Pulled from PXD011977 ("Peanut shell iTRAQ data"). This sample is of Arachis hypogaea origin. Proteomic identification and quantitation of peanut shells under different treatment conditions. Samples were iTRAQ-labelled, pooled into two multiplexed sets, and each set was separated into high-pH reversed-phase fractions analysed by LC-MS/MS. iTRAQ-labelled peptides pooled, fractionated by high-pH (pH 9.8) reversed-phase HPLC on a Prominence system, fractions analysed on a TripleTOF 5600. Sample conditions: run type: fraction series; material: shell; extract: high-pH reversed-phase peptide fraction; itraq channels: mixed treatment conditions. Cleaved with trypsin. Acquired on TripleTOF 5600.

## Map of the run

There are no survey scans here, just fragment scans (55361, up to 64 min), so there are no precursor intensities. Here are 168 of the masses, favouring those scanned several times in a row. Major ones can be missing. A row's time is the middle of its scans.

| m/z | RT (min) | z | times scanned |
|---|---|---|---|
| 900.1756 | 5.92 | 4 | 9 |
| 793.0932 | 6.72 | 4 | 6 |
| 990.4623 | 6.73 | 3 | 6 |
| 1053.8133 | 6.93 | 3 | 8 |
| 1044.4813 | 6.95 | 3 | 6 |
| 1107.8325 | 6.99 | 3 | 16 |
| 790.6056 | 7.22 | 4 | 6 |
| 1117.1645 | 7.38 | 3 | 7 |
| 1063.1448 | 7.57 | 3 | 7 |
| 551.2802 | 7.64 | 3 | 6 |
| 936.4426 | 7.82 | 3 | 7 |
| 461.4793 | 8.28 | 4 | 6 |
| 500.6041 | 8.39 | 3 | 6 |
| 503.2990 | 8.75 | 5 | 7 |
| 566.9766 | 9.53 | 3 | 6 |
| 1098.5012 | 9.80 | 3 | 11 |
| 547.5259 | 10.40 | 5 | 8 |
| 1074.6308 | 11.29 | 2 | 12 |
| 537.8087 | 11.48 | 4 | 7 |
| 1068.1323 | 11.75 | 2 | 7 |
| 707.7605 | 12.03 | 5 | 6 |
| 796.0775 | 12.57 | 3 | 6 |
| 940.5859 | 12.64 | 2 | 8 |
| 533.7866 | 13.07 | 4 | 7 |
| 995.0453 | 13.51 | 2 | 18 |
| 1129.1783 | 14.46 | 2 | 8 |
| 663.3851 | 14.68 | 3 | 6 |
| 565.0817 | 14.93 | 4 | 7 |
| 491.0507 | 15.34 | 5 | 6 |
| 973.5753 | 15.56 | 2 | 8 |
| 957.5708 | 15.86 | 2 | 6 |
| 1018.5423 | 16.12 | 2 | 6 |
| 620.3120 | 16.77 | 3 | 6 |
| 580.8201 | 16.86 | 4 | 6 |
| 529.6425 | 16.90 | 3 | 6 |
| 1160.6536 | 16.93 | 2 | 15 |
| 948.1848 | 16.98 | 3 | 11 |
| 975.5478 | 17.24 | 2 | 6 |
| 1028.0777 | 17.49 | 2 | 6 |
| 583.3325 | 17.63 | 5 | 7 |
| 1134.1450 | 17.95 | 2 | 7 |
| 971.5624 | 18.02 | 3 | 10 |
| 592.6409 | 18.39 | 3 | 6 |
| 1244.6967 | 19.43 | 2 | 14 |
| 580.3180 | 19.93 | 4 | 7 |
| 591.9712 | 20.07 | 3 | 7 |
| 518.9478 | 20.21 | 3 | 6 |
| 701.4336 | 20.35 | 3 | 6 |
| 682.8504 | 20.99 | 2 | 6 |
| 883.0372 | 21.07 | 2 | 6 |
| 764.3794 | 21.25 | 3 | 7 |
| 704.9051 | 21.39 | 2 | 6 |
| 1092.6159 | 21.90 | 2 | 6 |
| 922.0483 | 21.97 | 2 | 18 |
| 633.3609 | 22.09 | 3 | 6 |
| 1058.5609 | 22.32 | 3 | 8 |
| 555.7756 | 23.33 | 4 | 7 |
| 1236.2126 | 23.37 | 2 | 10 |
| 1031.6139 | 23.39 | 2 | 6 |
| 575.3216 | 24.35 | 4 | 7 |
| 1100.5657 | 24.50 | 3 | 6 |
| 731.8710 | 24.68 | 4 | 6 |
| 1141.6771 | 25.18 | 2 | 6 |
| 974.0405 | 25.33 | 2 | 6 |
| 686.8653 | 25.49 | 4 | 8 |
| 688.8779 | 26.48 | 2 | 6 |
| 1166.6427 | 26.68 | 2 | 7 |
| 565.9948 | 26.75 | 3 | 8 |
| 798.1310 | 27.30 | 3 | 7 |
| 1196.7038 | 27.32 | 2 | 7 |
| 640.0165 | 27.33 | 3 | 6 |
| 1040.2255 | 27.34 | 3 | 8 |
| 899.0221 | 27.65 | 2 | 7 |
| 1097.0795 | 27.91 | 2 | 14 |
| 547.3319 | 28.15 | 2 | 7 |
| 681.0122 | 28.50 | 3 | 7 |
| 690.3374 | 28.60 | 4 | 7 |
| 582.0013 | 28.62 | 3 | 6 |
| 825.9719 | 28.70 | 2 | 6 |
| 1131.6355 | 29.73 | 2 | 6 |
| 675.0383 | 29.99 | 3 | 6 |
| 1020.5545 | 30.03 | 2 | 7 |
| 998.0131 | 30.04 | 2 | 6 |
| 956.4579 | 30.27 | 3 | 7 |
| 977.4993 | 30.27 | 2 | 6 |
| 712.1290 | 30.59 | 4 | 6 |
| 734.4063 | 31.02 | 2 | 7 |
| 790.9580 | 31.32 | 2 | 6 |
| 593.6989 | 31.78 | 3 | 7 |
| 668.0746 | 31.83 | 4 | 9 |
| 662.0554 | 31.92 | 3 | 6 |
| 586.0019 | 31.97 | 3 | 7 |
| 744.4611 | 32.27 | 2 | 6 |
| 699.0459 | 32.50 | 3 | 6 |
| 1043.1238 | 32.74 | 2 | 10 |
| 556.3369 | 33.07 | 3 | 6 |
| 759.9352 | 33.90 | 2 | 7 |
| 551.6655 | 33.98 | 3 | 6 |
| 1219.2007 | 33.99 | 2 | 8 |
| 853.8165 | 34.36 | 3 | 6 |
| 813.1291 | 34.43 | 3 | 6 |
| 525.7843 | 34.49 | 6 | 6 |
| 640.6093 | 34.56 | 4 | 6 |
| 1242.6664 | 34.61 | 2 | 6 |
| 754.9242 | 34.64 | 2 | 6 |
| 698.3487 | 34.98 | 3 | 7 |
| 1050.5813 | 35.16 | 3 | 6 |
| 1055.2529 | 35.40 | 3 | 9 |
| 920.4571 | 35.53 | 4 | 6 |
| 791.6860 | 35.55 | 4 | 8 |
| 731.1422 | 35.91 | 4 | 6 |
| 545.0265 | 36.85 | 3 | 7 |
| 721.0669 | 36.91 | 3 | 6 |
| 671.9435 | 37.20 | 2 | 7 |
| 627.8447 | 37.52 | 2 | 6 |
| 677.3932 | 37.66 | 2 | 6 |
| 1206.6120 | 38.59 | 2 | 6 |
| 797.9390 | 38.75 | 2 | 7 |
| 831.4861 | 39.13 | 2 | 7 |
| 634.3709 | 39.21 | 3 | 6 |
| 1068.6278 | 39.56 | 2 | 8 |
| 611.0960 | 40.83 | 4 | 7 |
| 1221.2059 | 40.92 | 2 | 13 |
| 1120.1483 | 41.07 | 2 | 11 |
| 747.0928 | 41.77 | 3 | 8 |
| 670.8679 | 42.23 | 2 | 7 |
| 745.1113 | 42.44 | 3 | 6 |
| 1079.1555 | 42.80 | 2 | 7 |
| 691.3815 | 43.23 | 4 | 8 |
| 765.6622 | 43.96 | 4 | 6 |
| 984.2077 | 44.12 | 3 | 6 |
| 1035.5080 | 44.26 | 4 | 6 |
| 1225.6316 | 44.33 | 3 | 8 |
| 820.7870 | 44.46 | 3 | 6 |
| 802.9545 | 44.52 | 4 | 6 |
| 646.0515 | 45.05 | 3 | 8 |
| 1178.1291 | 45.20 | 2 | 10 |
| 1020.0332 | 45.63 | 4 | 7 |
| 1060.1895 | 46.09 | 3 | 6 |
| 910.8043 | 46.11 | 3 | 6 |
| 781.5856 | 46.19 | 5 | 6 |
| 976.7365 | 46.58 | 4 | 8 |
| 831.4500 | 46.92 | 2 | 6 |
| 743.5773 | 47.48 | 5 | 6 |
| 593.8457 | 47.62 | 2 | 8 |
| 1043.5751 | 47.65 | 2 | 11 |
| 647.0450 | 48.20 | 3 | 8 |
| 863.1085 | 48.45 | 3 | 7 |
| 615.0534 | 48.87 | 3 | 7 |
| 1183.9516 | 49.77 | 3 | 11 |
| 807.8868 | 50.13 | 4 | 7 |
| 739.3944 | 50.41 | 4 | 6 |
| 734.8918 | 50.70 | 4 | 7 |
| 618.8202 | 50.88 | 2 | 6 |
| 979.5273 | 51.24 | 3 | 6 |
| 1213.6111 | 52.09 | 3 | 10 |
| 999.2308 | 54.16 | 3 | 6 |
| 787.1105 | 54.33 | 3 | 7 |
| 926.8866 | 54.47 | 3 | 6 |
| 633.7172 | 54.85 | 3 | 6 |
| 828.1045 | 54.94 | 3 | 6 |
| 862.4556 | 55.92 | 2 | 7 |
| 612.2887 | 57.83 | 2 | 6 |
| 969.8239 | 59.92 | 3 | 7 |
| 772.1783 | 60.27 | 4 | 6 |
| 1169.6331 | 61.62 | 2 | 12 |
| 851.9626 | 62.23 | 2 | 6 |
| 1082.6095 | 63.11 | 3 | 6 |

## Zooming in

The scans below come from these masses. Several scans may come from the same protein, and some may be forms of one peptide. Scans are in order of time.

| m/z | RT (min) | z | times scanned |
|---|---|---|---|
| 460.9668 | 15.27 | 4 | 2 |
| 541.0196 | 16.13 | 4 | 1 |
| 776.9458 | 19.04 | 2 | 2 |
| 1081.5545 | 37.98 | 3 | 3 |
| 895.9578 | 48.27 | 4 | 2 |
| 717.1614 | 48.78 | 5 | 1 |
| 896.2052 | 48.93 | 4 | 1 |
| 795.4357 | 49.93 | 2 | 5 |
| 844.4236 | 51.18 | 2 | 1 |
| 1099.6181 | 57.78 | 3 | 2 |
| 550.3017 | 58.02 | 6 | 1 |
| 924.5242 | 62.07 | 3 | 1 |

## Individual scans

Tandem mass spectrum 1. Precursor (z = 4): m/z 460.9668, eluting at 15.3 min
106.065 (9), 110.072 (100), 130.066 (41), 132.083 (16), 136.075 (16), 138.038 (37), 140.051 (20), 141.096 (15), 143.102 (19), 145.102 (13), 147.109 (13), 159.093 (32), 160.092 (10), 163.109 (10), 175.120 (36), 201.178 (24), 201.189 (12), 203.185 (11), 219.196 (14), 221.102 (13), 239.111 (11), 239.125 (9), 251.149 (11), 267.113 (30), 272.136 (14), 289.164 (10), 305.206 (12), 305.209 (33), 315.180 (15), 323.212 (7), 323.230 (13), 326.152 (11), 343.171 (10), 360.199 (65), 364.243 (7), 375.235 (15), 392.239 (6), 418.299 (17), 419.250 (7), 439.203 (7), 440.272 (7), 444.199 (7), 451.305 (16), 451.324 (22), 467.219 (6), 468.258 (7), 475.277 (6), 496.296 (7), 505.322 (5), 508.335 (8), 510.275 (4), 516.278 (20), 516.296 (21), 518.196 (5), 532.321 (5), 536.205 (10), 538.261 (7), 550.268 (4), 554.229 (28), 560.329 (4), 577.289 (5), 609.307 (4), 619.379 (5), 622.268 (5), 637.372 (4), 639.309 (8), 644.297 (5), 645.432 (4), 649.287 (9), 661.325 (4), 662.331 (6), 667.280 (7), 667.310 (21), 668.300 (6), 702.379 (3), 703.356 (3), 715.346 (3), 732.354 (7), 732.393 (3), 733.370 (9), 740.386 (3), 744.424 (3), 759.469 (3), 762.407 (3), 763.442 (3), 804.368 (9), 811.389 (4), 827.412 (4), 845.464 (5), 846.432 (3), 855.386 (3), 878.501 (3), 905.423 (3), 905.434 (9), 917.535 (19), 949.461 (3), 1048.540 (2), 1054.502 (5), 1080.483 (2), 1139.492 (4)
What it could be:
- HETADIHTFSWGVANR 0.99
Protein: Glutamine synthetase (Ahy_B05g075516, A0A444Z1D2)
Fragment assignments:
  175.12 y1+
  289.16 y2+
  360.20 y3+
  516.30 y5+
  702.38 y6+
  267.11 b2+
  439.20 b4+
  554.23 b5+
  667.31 b6+
  804.37 b7+
  905.42 b8+
  1139.49 b10+
  272.14 y2-NH3+
  343.17 y3-NH3+
  536.21 b5-H2O+
  649.29 b6-H2O+
  444.20 b8-H2O++
  732.35 b13-H2O++
  239.11 a2+
  110.07 imm. H
  159.09 imm. W

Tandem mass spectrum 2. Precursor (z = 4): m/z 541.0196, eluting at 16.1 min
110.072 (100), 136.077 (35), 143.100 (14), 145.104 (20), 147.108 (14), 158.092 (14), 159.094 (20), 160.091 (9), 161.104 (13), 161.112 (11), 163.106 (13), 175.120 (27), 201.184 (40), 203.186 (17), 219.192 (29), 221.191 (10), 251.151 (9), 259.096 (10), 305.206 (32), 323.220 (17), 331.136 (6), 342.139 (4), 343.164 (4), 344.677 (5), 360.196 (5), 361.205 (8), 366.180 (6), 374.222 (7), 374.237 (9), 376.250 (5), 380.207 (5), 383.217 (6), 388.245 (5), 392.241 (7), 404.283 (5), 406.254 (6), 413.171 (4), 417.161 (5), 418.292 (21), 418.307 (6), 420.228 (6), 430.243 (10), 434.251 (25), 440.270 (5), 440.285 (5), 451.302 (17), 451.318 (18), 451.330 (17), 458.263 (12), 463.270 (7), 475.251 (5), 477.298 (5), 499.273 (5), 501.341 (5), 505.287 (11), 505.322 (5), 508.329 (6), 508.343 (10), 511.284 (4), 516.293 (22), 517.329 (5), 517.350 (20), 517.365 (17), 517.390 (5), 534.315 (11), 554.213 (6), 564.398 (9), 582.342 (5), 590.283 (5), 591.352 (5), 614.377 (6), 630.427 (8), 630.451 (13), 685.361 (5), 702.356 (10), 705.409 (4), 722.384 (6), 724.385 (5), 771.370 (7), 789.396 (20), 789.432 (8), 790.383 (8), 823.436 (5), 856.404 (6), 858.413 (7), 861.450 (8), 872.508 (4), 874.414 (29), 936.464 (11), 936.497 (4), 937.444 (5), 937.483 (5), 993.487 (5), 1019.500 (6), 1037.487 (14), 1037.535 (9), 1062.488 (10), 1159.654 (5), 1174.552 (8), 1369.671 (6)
Relative to scan 1, the neutral mass is about 320.21 Da heavier. Shared peaks include that scan's y1+, y3+ and y5+.
What it could be:
- [+304.2054]-H[+15.9949]ETADIHTFSWGVANR 0.90
Protein: Glutamine synthetase (Ahy_B05g075516, A0A444Z1D2)
Fragment assignments:
  175.12 y1+
  360.20 y3+
  516.29 y5+
  702.36 y6+
  789.40 y7+
  936.46 y8+
  1037.54 y9+
  1174.55 y10+
  458.26 b1+
  344.68 b3++
  380.21 b4++
  874.41 b5+
  158.09 y1-NH3+
  343.16 y3-NH3+
  1019.50 y9-H2O+
  856.40 b5-H2O+
  331.14 internal SWG
  417.16 internal ETAD
  110.07 imm. H
  159.09 imm. W

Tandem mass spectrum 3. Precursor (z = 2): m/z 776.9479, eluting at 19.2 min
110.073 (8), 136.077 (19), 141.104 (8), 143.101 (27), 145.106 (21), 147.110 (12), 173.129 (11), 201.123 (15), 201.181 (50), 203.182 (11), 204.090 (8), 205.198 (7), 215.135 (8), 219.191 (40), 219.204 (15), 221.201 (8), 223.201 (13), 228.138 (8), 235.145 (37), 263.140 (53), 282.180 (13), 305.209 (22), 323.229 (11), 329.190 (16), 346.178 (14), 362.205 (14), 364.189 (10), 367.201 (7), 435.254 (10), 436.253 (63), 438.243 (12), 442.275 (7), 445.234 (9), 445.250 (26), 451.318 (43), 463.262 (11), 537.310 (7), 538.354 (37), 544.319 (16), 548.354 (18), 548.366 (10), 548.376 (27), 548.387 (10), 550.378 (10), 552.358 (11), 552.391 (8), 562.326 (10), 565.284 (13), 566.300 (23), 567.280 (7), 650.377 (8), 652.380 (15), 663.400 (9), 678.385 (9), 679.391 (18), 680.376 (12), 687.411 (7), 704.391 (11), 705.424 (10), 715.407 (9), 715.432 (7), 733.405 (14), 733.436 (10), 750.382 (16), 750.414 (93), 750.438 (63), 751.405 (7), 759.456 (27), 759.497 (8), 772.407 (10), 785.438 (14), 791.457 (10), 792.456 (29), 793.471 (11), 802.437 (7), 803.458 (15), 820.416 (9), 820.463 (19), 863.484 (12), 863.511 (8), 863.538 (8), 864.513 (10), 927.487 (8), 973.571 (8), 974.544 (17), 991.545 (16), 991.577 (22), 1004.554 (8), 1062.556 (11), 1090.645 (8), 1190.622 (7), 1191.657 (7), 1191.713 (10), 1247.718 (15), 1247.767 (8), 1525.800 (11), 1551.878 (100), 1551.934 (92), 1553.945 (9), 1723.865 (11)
What it could be:
- VYVTVQLPDSK[+304.2054] 0.99
Protein: Co-chaperone protein p23 (Ahy_A06g027034, A0A445CMF2)
Fragment assignments:
  451.32 y1+
  538.35 y2+
  750.44 y4+
  863.51 y5+
  991.58 y6+
  1090.65 y7+
  263.14 b2+
  362.21 b3+
  463.26 b4+
  562.33 b5+
  803.46 b7+
  733.41 y4-NH3+
  973.57 y6-H2O+
  974.54 y6-NH3+
  537.31 y7-NH3++
  445.25 b4-H2O+
  544.32 b5-H2O+
  235.15 a2+
  346.18 internal YVT-H2O
  364.19 internal YVT
  136.08 imm. Y

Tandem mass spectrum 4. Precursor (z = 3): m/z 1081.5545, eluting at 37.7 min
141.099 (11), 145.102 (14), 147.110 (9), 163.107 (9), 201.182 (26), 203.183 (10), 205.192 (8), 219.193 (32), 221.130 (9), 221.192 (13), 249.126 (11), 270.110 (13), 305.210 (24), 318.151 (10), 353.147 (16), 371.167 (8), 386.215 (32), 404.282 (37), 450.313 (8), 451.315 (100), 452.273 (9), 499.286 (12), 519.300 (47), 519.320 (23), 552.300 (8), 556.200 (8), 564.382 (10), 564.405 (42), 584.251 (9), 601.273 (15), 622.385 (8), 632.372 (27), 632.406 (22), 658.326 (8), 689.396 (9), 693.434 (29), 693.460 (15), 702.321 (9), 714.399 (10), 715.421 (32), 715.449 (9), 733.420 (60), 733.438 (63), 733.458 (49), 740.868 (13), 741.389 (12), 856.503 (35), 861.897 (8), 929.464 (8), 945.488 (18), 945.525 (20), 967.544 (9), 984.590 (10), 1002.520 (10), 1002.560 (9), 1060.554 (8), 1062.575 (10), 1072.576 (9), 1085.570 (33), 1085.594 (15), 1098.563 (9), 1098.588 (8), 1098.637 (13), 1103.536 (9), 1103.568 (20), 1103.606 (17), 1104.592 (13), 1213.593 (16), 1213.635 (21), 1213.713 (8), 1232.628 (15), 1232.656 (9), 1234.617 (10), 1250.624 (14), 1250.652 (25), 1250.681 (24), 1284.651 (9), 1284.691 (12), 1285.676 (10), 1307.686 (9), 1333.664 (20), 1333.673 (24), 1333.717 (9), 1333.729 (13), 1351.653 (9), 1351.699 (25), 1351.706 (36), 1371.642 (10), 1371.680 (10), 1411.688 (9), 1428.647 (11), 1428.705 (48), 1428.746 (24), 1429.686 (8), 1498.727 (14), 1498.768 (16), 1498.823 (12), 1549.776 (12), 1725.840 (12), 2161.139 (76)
What it could be:
- [+304.2054]-VDLTPDGTFTFSASAGSADNQYELK[+304.2054] 0.99
Protein: Co-chaperone protein p23 (Ahy_A06g027034, A0A445CMF2)
Fragment assignments:
  451.32 y1+
  564.41 y2+
  693.43 y3+
  856.50 y4+
  1098.59 y6+
  1213.64 y7+
  1284.69 y8+
  1371.68 y9+
  1428.75 y10+
  404.28 b1+
  519.30 b2+
  733.44 b4+
  945.53 b6+
  1002.56 b7+
  1103.61 b8+
  1250.65 b9+
  1351.71 b10+
  1498.77 b11+
  967.54 y5-NH3+
  1411.69 y10-NH3+
  741.39 y11-H2O++
  715.42 b4-H2O+
  1085.57 b8-H2O+
  1232.66 b9-H2O+
  1333.67 b10-H2O+
  1725.84 b14-H2O+
  270.11 internal PDG
  305.21 cleaved tag

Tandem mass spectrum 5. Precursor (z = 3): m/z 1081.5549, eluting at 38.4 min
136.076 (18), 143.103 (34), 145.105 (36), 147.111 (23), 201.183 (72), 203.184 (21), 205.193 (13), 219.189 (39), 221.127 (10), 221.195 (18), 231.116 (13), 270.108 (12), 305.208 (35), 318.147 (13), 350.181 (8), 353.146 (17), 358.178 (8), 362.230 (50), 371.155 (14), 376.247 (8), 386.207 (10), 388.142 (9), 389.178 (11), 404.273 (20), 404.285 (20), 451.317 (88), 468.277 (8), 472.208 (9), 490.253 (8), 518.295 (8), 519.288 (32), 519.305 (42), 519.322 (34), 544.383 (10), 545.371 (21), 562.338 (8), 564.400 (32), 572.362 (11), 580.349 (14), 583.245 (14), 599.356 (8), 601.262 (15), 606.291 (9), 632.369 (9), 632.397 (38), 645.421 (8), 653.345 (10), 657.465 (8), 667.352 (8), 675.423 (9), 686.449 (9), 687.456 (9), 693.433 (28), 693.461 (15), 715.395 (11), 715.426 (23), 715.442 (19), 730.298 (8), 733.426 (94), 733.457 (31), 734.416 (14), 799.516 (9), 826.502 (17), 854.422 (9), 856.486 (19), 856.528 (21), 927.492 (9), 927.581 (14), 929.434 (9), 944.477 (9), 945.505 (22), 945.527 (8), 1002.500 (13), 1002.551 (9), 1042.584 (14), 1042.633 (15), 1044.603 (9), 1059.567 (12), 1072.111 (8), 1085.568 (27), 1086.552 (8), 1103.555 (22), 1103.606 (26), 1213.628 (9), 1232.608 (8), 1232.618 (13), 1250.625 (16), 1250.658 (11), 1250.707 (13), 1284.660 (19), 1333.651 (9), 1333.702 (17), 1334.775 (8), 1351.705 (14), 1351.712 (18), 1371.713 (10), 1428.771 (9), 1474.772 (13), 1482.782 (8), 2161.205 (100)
Same precursor as scan 4. The peaks in common include that scan's b7+, b8+, b9+, b10+, y1+, y2+, y3+ and y7+.
What it could be:
- [+304.2054]-VDLTPDGTFTFSASAGSADNQYELK[+304.2054] 0.99
Protein: Co-chaperone protein p23 (Ahy_A06g027034, A0A445CMF2)
Fragment assignments:
  451.32 y1+
  564.40 y2+
  693.43 y3+
  1213.63 y7+
  1284.66 y8+
  1371.71 y9+
  404.29 b1+
  519.31 b2+
  632.40 b3+
  733.43 b4+
  945.53 b6+
  1002.55 b7+
  1103.61 b8+
  1250.66 b9+
  1351.71 b10+
  675.42 y3-H2O+
  715.43 b4-H2O+
  927.49 b6-H2O+
  1085.57 b8-H2O+
  1333.70 b10-H2O+
  270.11 internal PDG
  371.16 internal TPDG
  136.08 imm. Y

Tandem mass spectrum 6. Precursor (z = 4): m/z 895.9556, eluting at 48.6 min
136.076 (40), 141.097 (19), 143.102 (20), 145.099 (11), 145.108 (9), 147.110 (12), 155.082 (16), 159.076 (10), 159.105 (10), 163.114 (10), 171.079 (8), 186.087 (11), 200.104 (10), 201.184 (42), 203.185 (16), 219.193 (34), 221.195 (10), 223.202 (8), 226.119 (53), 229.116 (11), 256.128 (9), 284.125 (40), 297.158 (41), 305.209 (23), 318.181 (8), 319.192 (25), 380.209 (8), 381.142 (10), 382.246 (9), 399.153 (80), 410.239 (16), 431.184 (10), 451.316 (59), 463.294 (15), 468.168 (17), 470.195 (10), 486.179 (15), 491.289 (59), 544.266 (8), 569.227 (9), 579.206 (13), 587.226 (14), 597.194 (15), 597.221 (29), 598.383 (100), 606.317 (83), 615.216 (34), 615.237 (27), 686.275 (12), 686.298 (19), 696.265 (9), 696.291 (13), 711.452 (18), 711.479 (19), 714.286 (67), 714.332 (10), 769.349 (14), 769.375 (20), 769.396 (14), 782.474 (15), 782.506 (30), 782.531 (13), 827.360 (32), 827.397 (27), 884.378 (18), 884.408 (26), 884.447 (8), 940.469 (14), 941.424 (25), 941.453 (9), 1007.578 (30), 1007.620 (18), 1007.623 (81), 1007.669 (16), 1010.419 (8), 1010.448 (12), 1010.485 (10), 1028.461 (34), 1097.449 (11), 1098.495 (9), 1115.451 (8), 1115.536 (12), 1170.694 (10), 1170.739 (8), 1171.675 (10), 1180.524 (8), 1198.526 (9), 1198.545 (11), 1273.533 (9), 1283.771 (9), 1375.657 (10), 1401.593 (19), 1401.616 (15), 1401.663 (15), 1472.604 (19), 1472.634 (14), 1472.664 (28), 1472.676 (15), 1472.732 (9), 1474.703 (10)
What it could be:
- [+304.2054]-WNYDGSSTGQAPGEDSEVILYPQAIFK[+304.2054] 0.90
Protein: Glutamine synthetase (Ahy_B05g075516, A0A444Z1D2)
Fragment assignments:
  451.32 y1+
  598.38 y2+
  711.48 y3+
  782.51 y4+
  1007.62 y6+
  1170.69 y7+
  1283.77 y8+
  491.29 b1+
  1010.45 b6-NH3+
  1198.53 b8-NH3+
  463.29 a1+
  136.08 imm. Y

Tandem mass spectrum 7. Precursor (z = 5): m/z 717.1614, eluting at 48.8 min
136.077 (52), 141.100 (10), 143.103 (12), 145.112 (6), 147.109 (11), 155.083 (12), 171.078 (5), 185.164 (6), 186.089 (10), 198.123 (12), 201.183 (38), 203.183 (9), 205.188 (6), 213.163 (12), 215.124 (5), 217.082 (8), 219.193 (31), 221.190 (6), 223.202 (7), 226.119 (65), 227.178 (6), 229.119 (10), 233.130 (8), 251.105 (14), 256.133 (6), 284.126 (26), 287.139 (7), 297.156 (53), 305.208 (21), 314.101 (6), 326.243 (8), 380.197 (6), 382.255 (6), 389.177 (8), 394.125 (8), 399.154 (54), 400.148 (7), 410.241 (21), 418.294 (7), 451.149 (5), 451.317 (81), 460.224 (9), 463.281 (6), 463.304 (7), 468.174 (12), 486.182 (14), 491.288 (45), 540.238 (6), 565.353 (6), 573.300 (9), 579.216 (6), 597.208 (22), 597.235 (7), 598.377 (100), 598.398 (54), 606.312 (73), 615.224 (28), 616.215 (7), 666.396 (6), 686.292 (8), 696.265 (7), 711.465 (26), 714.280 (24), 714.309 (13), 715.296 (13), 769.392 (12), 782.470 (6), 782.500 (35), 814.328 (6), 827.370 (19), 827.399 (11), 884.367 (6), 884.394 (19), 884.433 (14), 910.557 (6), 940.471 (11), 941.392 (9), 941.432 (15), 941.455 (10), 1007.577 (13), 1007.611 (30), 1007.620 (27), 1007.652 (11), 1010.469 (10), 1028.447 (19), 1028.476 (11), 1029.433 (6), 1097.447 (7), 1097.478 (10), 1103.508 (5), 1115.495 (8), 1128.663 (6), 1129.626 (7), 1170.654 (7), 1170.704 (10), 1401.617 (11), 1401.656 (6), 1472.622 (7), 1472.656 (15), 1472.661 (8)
Compared with scan 6, this peptide measures about 0.98 Da heavier. Shared peaks include that scan's b1+, y1+, y2+, y3+, y4+, y6+ and y7+.
What it could be:
- [+304.2054]-WN[+0.9840]YDGSSTGQAPGEDSEVILYPQAIFK[+304.2054] 0.98
Protein: Glutamine synthetase (Ahy_B05g075516, A0A444Z1D2)
Fragment assignments:
  451.32 y1+
  598.38 y2+
  711.47 y3+
  782.50 y4+
  910.56 y5+
  1007.62 y6+
  1170.70 y7+
  491.29 b1+
  606.31 b2+
  769.39 b3+
  884.39 b4+
  941.43 b5+
  1028.48 b6+
  1115.50 b7+
  1401.62 b10+
  1472.66 b11+
  1010.47 b6-H2O+
  1097.48 b7-H2O+
  463.30 a1+
  226.12 internal APG
  284.13 internal PGE
  297.16 internal QAP
  326.24 internal VIL
  389.18 internal YPQ
  394.13 internal N[+0.9840]YD
  410.24 internal PQAI
  486.18 internal PGEDS
  615.22 internal PGEDSE
  136.08 imm. Y

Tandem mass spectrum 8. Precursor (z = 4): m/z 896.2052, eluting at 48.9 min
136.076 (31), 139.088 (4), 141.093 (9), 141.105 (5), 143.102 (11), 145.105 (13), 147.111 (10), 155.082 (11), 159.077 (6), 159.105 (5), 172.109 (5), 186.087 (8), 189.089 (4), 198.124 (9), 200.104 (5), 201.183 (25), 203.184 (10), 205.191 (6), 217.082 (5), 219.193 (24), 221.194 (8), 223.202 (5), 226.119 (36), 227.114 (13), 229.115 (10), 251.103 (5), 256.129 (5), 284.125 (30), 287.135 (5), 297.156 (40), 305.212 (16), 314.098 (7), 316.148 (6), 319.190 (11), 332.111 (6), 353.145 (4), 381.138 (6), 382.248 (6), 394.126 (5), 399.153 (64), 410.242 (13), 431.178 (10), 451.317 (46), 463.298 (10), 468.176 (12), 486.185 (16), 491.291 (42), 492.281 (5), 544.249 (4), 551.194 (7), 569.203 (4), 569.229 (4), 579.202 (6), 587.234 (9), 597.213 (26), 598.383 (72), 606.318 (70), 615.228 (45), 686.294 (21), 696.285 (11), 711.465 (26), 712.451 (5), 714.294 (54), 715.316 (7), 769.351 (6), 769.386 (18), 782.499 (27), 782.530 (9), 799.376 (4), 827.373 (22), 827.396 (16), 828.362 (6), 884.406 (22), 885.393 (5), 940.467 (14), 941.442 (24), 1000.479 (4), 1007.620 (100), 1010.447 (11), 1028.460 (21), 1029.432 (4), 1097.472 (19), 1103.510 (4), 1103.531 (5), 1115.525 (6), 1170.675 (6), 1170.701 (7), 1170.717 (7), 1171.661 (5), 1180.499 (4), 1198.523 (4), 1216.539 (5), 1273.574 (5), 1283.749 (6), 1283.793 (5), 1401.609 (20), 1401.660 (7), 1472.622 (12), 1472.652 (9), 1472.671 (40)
Same neutral mass as scan 7, at another charge and at about the same time. Recurring here: scan 7's b6+, b10+, b11+, y1+, y2+, y3+, y4+ and y6+.
What it could be:
- [+304.2054]-WN[+0.9840]YDGSSTGQAPGEDSEVILYPQAIFK[+304.2054] 0.98
Protein: Glutamine synthetase (Ahy_B05g075516, A0A444Z1D2)
Fragment assignments:
  451.32 y1+
  598.38 y2+
  711.47 y3+
  782.50 y4+
  1007.62 y6+
  1170.68 y7+
  1283.75 y8+
  491.29 b1+
  606.32 b2+
  769.39 b3+
  884.41 b4+
  941.44 b5+
  1028.46 b6+
  1216.54 b8+
  1273.57 b9+
  1401.61 b10+
  1472.65 b11+
  1010.45 b6-H2O+
  1097.47 b7-H2O+
  1198.52 b8-H2O+
  463.30 a1+
  226.12 internal APG
  284.13 internal PGE
  287.14 internal TGQ
  297.16 internal QAP
  316.15 internal SEV
  394.13 internal N[+0.9840]YD
  399.15 internal PGED
  431.18 internal DSEV
  486.19 internal PGEDS
  615.23 internal PGEDSE
  136.08 imm. Y
  305.21 cleaved tag

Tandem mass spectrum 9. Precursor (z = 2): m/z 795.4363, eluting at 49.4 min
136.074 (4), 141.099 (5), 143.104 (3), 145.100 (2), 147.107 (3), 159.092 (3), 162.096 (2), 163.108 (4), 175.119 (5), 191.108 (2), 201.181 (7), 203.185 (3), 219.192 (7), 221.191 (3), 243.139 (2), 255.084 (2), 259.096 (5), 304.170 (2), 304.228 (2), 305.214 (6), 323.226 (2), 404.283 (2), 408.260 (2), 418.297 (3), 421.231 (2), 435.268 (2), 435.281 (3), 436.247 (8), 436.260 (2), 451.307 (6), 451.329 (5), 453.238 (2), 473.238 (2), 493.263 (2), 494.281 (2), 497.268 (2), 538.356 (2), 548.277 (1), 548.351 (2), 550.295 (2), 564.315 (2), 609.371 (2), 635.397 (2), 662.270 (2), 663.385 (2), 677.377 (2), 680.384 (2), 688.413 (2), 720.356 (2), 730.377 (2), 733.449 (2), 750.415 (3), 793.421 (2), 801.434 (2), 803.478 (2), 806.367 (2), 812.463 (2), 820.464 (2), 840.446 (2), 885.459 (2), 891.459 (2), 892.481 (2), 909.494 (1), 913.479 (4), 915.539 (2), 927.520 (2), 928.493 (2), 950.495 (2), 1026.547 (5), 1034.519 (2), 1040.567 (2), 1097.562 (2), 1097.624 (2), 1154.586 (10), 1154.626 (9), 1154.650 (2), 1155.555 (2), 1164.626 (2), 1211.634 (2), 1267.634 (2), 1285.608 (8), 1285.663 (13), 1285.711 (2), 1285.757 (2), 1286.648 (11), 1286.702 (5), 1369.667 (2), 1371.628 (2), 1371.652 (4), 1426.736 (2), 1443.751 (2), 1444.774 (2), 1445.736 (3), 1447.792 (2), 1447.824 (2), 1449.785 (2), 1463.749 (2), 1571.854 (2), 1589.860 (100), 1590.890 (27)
What it could be:
- [+304.2054]-MGGLSYLEFLR 0.90
Protein: Peptidase M16C associated domain-containing protein (Ahy_A09g044769, A0A445BKQ6)
Fragment assignments:
  175.12 y1+
  435.27 y3+
  564.32 y4+
  840.45 y6+
  1040.57 y8+
  1154.63 y10+
  436.25 b1+
  550.30 b3+
  663.39 b4+
  750.42 b5+
  913.48 b6+
  1026.55 b7+
  909.49 y7-H2O+
  408.26 a1+
  1589.86 parent+
  136.07 imm. Y
  305.21 cleaved tag

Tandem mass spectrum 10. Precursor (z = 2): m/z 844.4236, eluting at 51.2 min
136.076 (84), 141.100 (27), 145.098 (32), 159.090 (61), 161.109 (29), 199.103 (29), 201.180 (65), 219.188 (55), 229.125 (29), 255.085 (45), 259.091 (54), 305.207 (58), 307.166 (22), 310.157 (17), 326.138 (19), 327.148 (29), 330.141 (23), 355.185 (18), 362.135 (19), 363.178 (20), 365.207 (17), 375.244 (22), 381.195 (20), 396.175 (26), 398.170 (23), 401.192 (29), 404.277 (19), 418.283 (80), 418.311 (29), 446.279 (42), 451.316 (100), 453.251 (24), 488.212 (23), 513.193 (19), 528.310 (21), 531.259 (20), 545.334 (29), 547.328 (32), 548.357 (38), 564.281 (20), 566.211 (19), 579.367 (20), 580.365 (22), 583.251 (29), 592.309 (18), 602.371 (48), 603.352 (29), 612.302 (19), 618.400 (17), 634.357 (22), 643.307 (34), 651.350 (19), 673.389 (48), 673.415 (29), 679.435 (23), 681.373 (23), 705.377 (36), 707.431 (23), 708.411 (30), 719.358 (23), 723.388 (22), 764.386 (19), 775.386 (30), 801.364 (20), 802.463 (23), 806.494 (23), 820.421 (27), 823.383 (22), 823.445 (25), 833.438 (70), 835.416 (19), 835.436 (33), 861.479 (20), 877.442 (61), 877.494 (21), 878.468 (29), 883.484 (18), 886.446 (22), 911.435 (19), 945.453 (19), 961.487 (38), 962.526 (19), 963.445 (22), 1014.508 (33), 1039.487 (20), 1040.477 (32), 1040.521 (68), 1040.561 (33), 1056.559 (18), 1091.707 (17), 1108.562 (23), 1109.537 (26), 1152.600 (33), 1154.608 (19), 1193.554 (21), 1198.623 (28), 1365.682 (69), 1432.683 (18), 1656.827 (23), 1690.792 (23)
What it could be: no confident match

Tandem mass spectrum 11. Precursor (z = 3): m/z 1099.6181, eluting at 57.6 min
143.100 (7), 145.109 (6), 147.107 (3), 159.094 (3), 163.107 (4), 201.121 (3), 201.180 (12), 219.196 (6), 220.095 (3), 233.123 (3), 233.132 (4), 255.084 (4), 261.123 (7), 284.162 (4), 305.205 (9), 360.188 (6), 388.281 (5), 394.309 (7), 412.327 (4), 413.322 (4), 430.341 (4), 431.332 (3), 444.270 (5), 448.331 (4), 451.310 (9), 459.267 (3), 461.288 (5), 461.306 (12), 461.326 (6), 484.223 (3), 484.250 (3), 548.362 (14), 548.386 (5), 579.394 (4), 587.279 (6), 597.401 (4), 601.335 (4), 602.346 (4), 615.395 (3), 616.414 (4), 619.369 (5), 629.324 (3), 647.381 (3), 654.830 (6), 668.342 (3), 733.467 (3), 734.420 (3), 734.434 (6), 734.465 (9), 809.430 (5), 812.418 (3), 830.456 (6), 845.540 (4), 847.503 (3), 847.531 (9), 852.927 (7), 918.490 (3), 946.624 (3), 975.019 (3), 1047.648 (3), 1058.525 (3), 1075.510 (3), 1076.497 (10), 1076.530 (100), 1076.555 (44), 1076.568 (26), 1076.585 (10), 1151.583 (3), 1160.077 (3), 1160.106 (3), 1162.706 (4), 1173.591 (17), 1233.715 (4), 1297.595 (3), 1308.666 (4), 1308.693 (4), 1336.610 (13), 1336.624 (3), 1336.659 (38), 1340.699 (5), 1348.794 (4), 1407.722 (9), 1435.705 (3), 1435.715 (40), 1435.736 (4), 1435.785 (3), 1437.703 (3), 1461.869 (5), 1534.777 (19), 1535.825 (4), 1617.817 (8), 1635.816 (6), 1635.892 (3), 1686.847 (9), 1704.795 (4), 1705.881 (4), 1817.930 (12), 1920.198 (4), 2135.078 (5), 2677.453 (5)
What it could be:
- [+304.2054]-RPASNMDPYVVTSLIADTTILWK[+304.2054]P 0.99
Protein: Glutamine synthetase (Ahy_B05g075516, A0A444Z1D2)
Fragment assignments:
  548.36 y2+
  734.47 y3+
  847.53 y4+
  1162.71 y7+
  1348.79 y9+
  1461.87 y10+
  461.31 b1+
  1076.56 b7+
  1173.59 b8+
  1336.66 b9+
  1435.74 b10+
  1534.78 b11+
  1635.82 b12+
  918.49 b14++
  975.02 b15++
  2135.08 b17+
  1058.53 b7-H2O+
  1617.82 b12-H2O+
  809.43 b12-H2O++
  1705.88 b13-NH3+
  852.93 b13-H2O++
  1817.93 b14-H2O+
  1160.11 b19-H2O++
  1308.67 a9+
  1407.72 a10+
  360.19 internal PYV
  159.09 imm. W

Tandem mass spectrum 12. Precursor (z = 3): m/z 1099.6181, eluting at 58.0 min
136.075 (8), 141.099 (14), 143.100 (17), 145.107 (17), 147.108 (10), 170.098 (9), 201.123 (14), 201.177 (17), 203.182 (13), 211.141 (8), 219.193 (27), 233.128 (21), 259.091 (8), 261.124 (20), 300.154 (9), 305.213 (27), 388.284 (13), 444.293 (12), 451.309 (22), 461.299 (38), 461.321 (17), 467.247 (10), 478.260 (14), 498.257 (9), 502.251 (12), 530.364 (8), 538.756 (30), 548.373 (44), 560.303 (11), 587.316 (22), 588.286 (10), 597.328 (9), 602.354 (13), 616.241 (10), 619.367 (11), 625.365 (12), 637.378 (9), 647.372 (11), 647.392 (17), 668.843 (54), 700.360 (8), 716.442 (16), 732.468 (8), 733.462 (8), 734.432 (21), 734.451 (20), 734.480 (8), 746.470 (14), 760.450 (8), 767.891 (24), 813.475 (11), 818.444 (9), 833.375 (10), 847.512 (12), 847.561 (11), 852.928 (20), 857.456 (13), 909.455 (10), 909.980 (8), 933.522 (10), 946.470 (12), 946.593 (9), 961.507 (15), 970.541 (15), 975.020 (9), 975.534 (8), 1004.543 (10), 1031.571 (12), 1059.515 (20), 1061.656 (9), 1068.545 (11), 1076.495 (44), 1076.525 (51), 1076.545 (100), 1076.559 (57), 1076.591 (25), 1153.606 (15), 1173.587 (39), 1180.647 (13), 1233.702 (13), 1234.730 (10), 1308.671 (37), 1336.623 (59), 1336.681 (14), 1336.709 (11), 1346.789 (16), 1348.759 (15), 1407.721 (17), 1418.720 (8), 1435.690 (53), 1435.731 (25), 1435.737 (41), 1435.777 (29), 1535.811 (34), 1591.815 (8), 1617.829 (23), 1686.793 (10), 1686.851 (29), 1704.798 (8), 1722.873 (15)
Same precursor as scan 11 and at about the same time. The peaks in common include scan 11's b7+, b8+, b9+, b10+, b15++, y2+ and y3+.
What it could be:
- [+304.2054]-RPASNMDPYVVTSLIADTTILWK[+304.2054]P 0.99
Protein: Glutamine synthetase (Ahy_B05g075516, A0A444Z1D2)
Fragment assignments:
  548.37 y2+
  734.45 y3+
  1061.66 y6+
  1348.76 y9+
  461.32 b1+
  716.44 b4+
  961.51 b6+
  1076.55 b7+
  1173.59 b8+
  1336.68 b9+
  668.84 b9++
  1435.73 b10+
  767.89 b11++
  1722.87 b13+
  975.02 b15++
  1059.52 b7-NH3+
  1418.72 b10-NH3+
  1617.83 b12-H2O+
  852.93 b13-H2O++
  909.98 b14-NH3++
  530.36 a2+
  933.52 a6+
  1308.67 a9+
  300.15 internal IAD
  616.24 internal PASNMD
  732.47 internal LWK[+304.2054]
  136.08 imm. Y
  305.21 cleaved tag

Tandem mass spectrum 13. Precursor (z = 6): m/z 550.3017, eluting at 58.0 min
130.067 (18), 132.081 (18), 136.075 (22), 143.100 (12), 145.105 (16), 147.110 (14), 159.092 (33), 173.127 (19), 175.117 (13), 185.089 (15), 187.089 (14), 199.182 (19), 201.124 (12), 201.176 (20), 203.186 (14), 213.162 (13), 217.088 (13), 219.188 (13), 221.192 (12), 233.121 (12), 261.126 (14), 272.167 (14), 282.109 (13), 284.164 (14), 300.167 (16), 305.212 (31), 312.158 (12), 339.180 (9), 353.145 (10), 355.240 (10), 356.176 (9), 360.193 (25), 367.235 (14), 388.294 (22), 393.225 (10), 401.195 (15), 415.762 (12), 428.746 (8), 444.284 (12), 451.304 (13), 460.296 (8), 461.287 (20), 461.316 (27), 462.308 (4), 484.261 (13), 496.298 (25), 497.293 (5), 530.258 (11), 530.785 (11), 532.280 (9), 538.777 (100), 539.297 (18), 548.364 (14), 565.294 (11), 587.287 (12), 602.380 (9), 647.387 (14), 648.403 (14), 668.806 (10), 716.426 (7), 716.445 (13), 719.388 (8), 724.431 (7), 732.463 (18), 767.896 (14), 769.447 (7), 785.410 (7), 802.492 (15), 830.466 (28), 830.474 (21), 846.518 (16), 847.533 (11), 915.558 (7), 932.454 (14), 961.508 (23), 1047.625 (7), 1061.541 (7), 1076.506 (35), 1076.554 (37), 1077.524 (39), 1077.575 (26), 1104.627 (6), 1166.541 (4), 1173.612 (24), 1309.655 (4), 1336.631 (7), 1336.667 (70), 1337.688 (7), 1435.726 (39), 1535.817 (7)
Same neutral mass as scan 11, in a different charge state and at about the same time. The peaks in common include that scan's b1+, b7+, b8+, b9+, b10+, y2+ and y4+.
What it could be:
- [+304.2054]-RPASNMDPYVVTSLIADTTILWK[+304.2054]P 0.90
Protein: Glutamine synthetase (Ahy_B05g075516, A0A444Z1D2)
Fragment assignments:
  548.36 y2+
  847.53 y4+
  461.32 b1+
  716.45 b4+
  830.47 b5+
  961.51 b6+
  1076.55 b7+
  538.78 b7++
  1173.61 b8+
  1336.67 b9+
  1435.73 b10+
  767.90 b11++
  415.76 y4-NH3++
  530.26 b7-NH3++
  360.19 internal PYV
  136.08 imm. Y
  159.09 imm. W
  305.21 cleaved tag

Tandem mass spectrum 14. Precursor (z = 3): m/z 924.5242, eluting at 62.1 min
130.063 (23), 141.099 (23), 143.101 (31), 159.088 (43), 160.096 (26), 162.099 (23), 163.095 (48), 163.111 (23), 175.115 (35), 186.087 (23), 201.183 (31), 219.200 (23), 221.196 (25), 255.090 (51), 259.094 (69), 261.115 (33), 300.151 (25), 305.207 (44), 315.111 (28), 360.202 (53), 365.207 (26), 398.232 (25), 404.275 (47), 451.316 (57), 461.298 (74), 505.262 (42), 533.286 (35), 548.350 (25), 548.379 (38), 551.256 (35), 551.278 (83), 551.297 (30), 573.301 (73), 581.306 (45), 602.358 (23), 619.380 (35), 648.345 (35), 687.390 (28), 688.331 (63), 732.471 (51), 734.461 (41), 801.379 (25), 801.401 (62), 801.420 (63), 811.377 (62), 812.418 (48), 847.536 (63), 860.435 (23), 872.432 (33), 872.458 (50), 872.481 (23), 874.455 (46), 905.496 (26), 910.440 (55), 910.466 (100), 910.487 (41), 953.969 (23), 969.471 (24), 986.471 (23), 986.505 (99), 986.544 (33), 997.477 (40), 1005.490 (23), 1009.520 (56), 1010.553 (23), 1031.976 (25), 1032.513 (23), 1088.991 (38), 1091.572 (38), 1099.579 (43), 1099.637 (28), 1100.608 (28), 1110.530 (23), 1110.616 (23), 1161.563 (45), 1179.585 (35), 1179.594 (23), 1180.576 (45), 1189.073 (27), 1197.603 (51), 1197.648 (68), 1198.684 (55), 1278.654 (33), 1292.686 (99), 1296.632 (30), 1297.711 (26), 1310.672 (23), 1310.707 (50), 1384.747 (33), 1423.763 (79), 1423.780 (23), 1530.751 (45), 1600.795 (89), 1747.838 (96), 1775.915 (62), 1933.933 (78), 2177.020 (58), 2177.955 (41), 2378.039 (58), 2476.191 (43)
Compared with scan 11, this peptide measures about 525.28 Da lighter. Recurring here: that scan's y3+ and y4+. Moved by the same mass: scan 11's b7+ to 551.28 (b2+ here), b10+ to 910.47 (b5+ here).
What it could be:
- [+304.2054]-MDPYVVTSLIADTTILWK[+304.2054]P 0.99
Protein: Glutamine synthetase (Ahy_B05g075516, A0A444Z1D2)
Fragment assignments:
  548.38 y2+
  734.46 y3+
  847.54 y4+
  551.28 b2+
  648.35 b3+
  910.47 b5+
  1009.52 b6+
  1197.60 b8+
  1310.71 b9+
  1423.78 b10+
  1179.59 b8-H2O+
  1292.69 b9-H2O+

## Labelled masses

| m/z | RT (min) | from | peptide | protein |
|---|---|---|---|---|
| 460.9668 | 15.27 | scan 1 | HETADIHTFSWGVANR | Glutamine synthetase (A0A444Z1D2) |
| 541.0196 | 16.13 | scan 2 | [+304.2054]-H[+15.9949]ETADIHTFSWGVANR | Glutamine synthetase (A0A444Z1D2) |
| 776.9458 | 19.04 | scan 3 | VYVTVQLPDSK[+304.2054] | Co-chaperone protein p23 (A0A445CMF2) |
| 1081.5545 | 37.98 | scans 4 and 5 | [+304.2054]-VDLTPDGTFTFSASAGSADNQYELK[+304.2054] | Co-chaperone protein p23 (A0A445CMF2) |
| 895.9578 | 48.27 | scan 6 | [+304.2054]-WNYDGSSTGQAPGEDSEVILYPQAIFK[+304.2054] | Glutamine synthetase (A0A444Z1D2) |
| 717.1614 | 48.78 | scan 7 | [+304.2054]-WN[+0.9840]YDGSSTGQAPGEDSEVILYPQAIFK[+304.2054] | Glutamine synthetase (A0A444Z1D2) |
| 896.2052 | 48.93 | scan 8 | [+304.2054]-WN[+0.9840]YDGSSTGQAPGEDSEVILYPQAIFK[+304.2054] | Glutamine synthetase (A0A444Z1D2) |
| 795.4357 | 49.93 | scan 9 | [+304.2054]-MGGLSYLEFLR | Peptidase M16C associated domain-containing protein (A0A445BKQ6) |
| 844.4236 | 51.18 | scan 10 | unassigned | - |
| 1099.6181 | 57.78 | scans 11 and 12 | [+304.2054]-RPASNMDPYVVTSLIADTTILWK[+304.2054]P | Glutamine synthetase (A0A444Z1D2) |
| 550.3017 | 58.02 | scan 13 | [+304.2054]-RPASNMDPYVVTSLIADTTILWK[+304.2054]P | Glutamine synthetase (A0A444Z1D2) |
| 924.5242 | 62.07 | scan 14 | [+304.2054]-MDPYVVTSLIADTTILWK[+304.2054]P | Glutamine synthetase (A0A444Z1D2) |

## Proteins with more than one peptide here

- Scans 1, 2, 6, 7, 8, 11, 12, 13 and 14: 4 peptides of Glutamine synthetase (Ahy_B05g075516, A0A444Z1D2). These scans cover residues 54-80, 297-312 and 334-357 of its 357 residues.
- Scans 3, 4 and 5: 2 peptides of Co-chaperone protein p23 (Ahy_A06g027034, A0A445CMF2). These scans cover residues 16-26 and 30-54 of its 207 residues.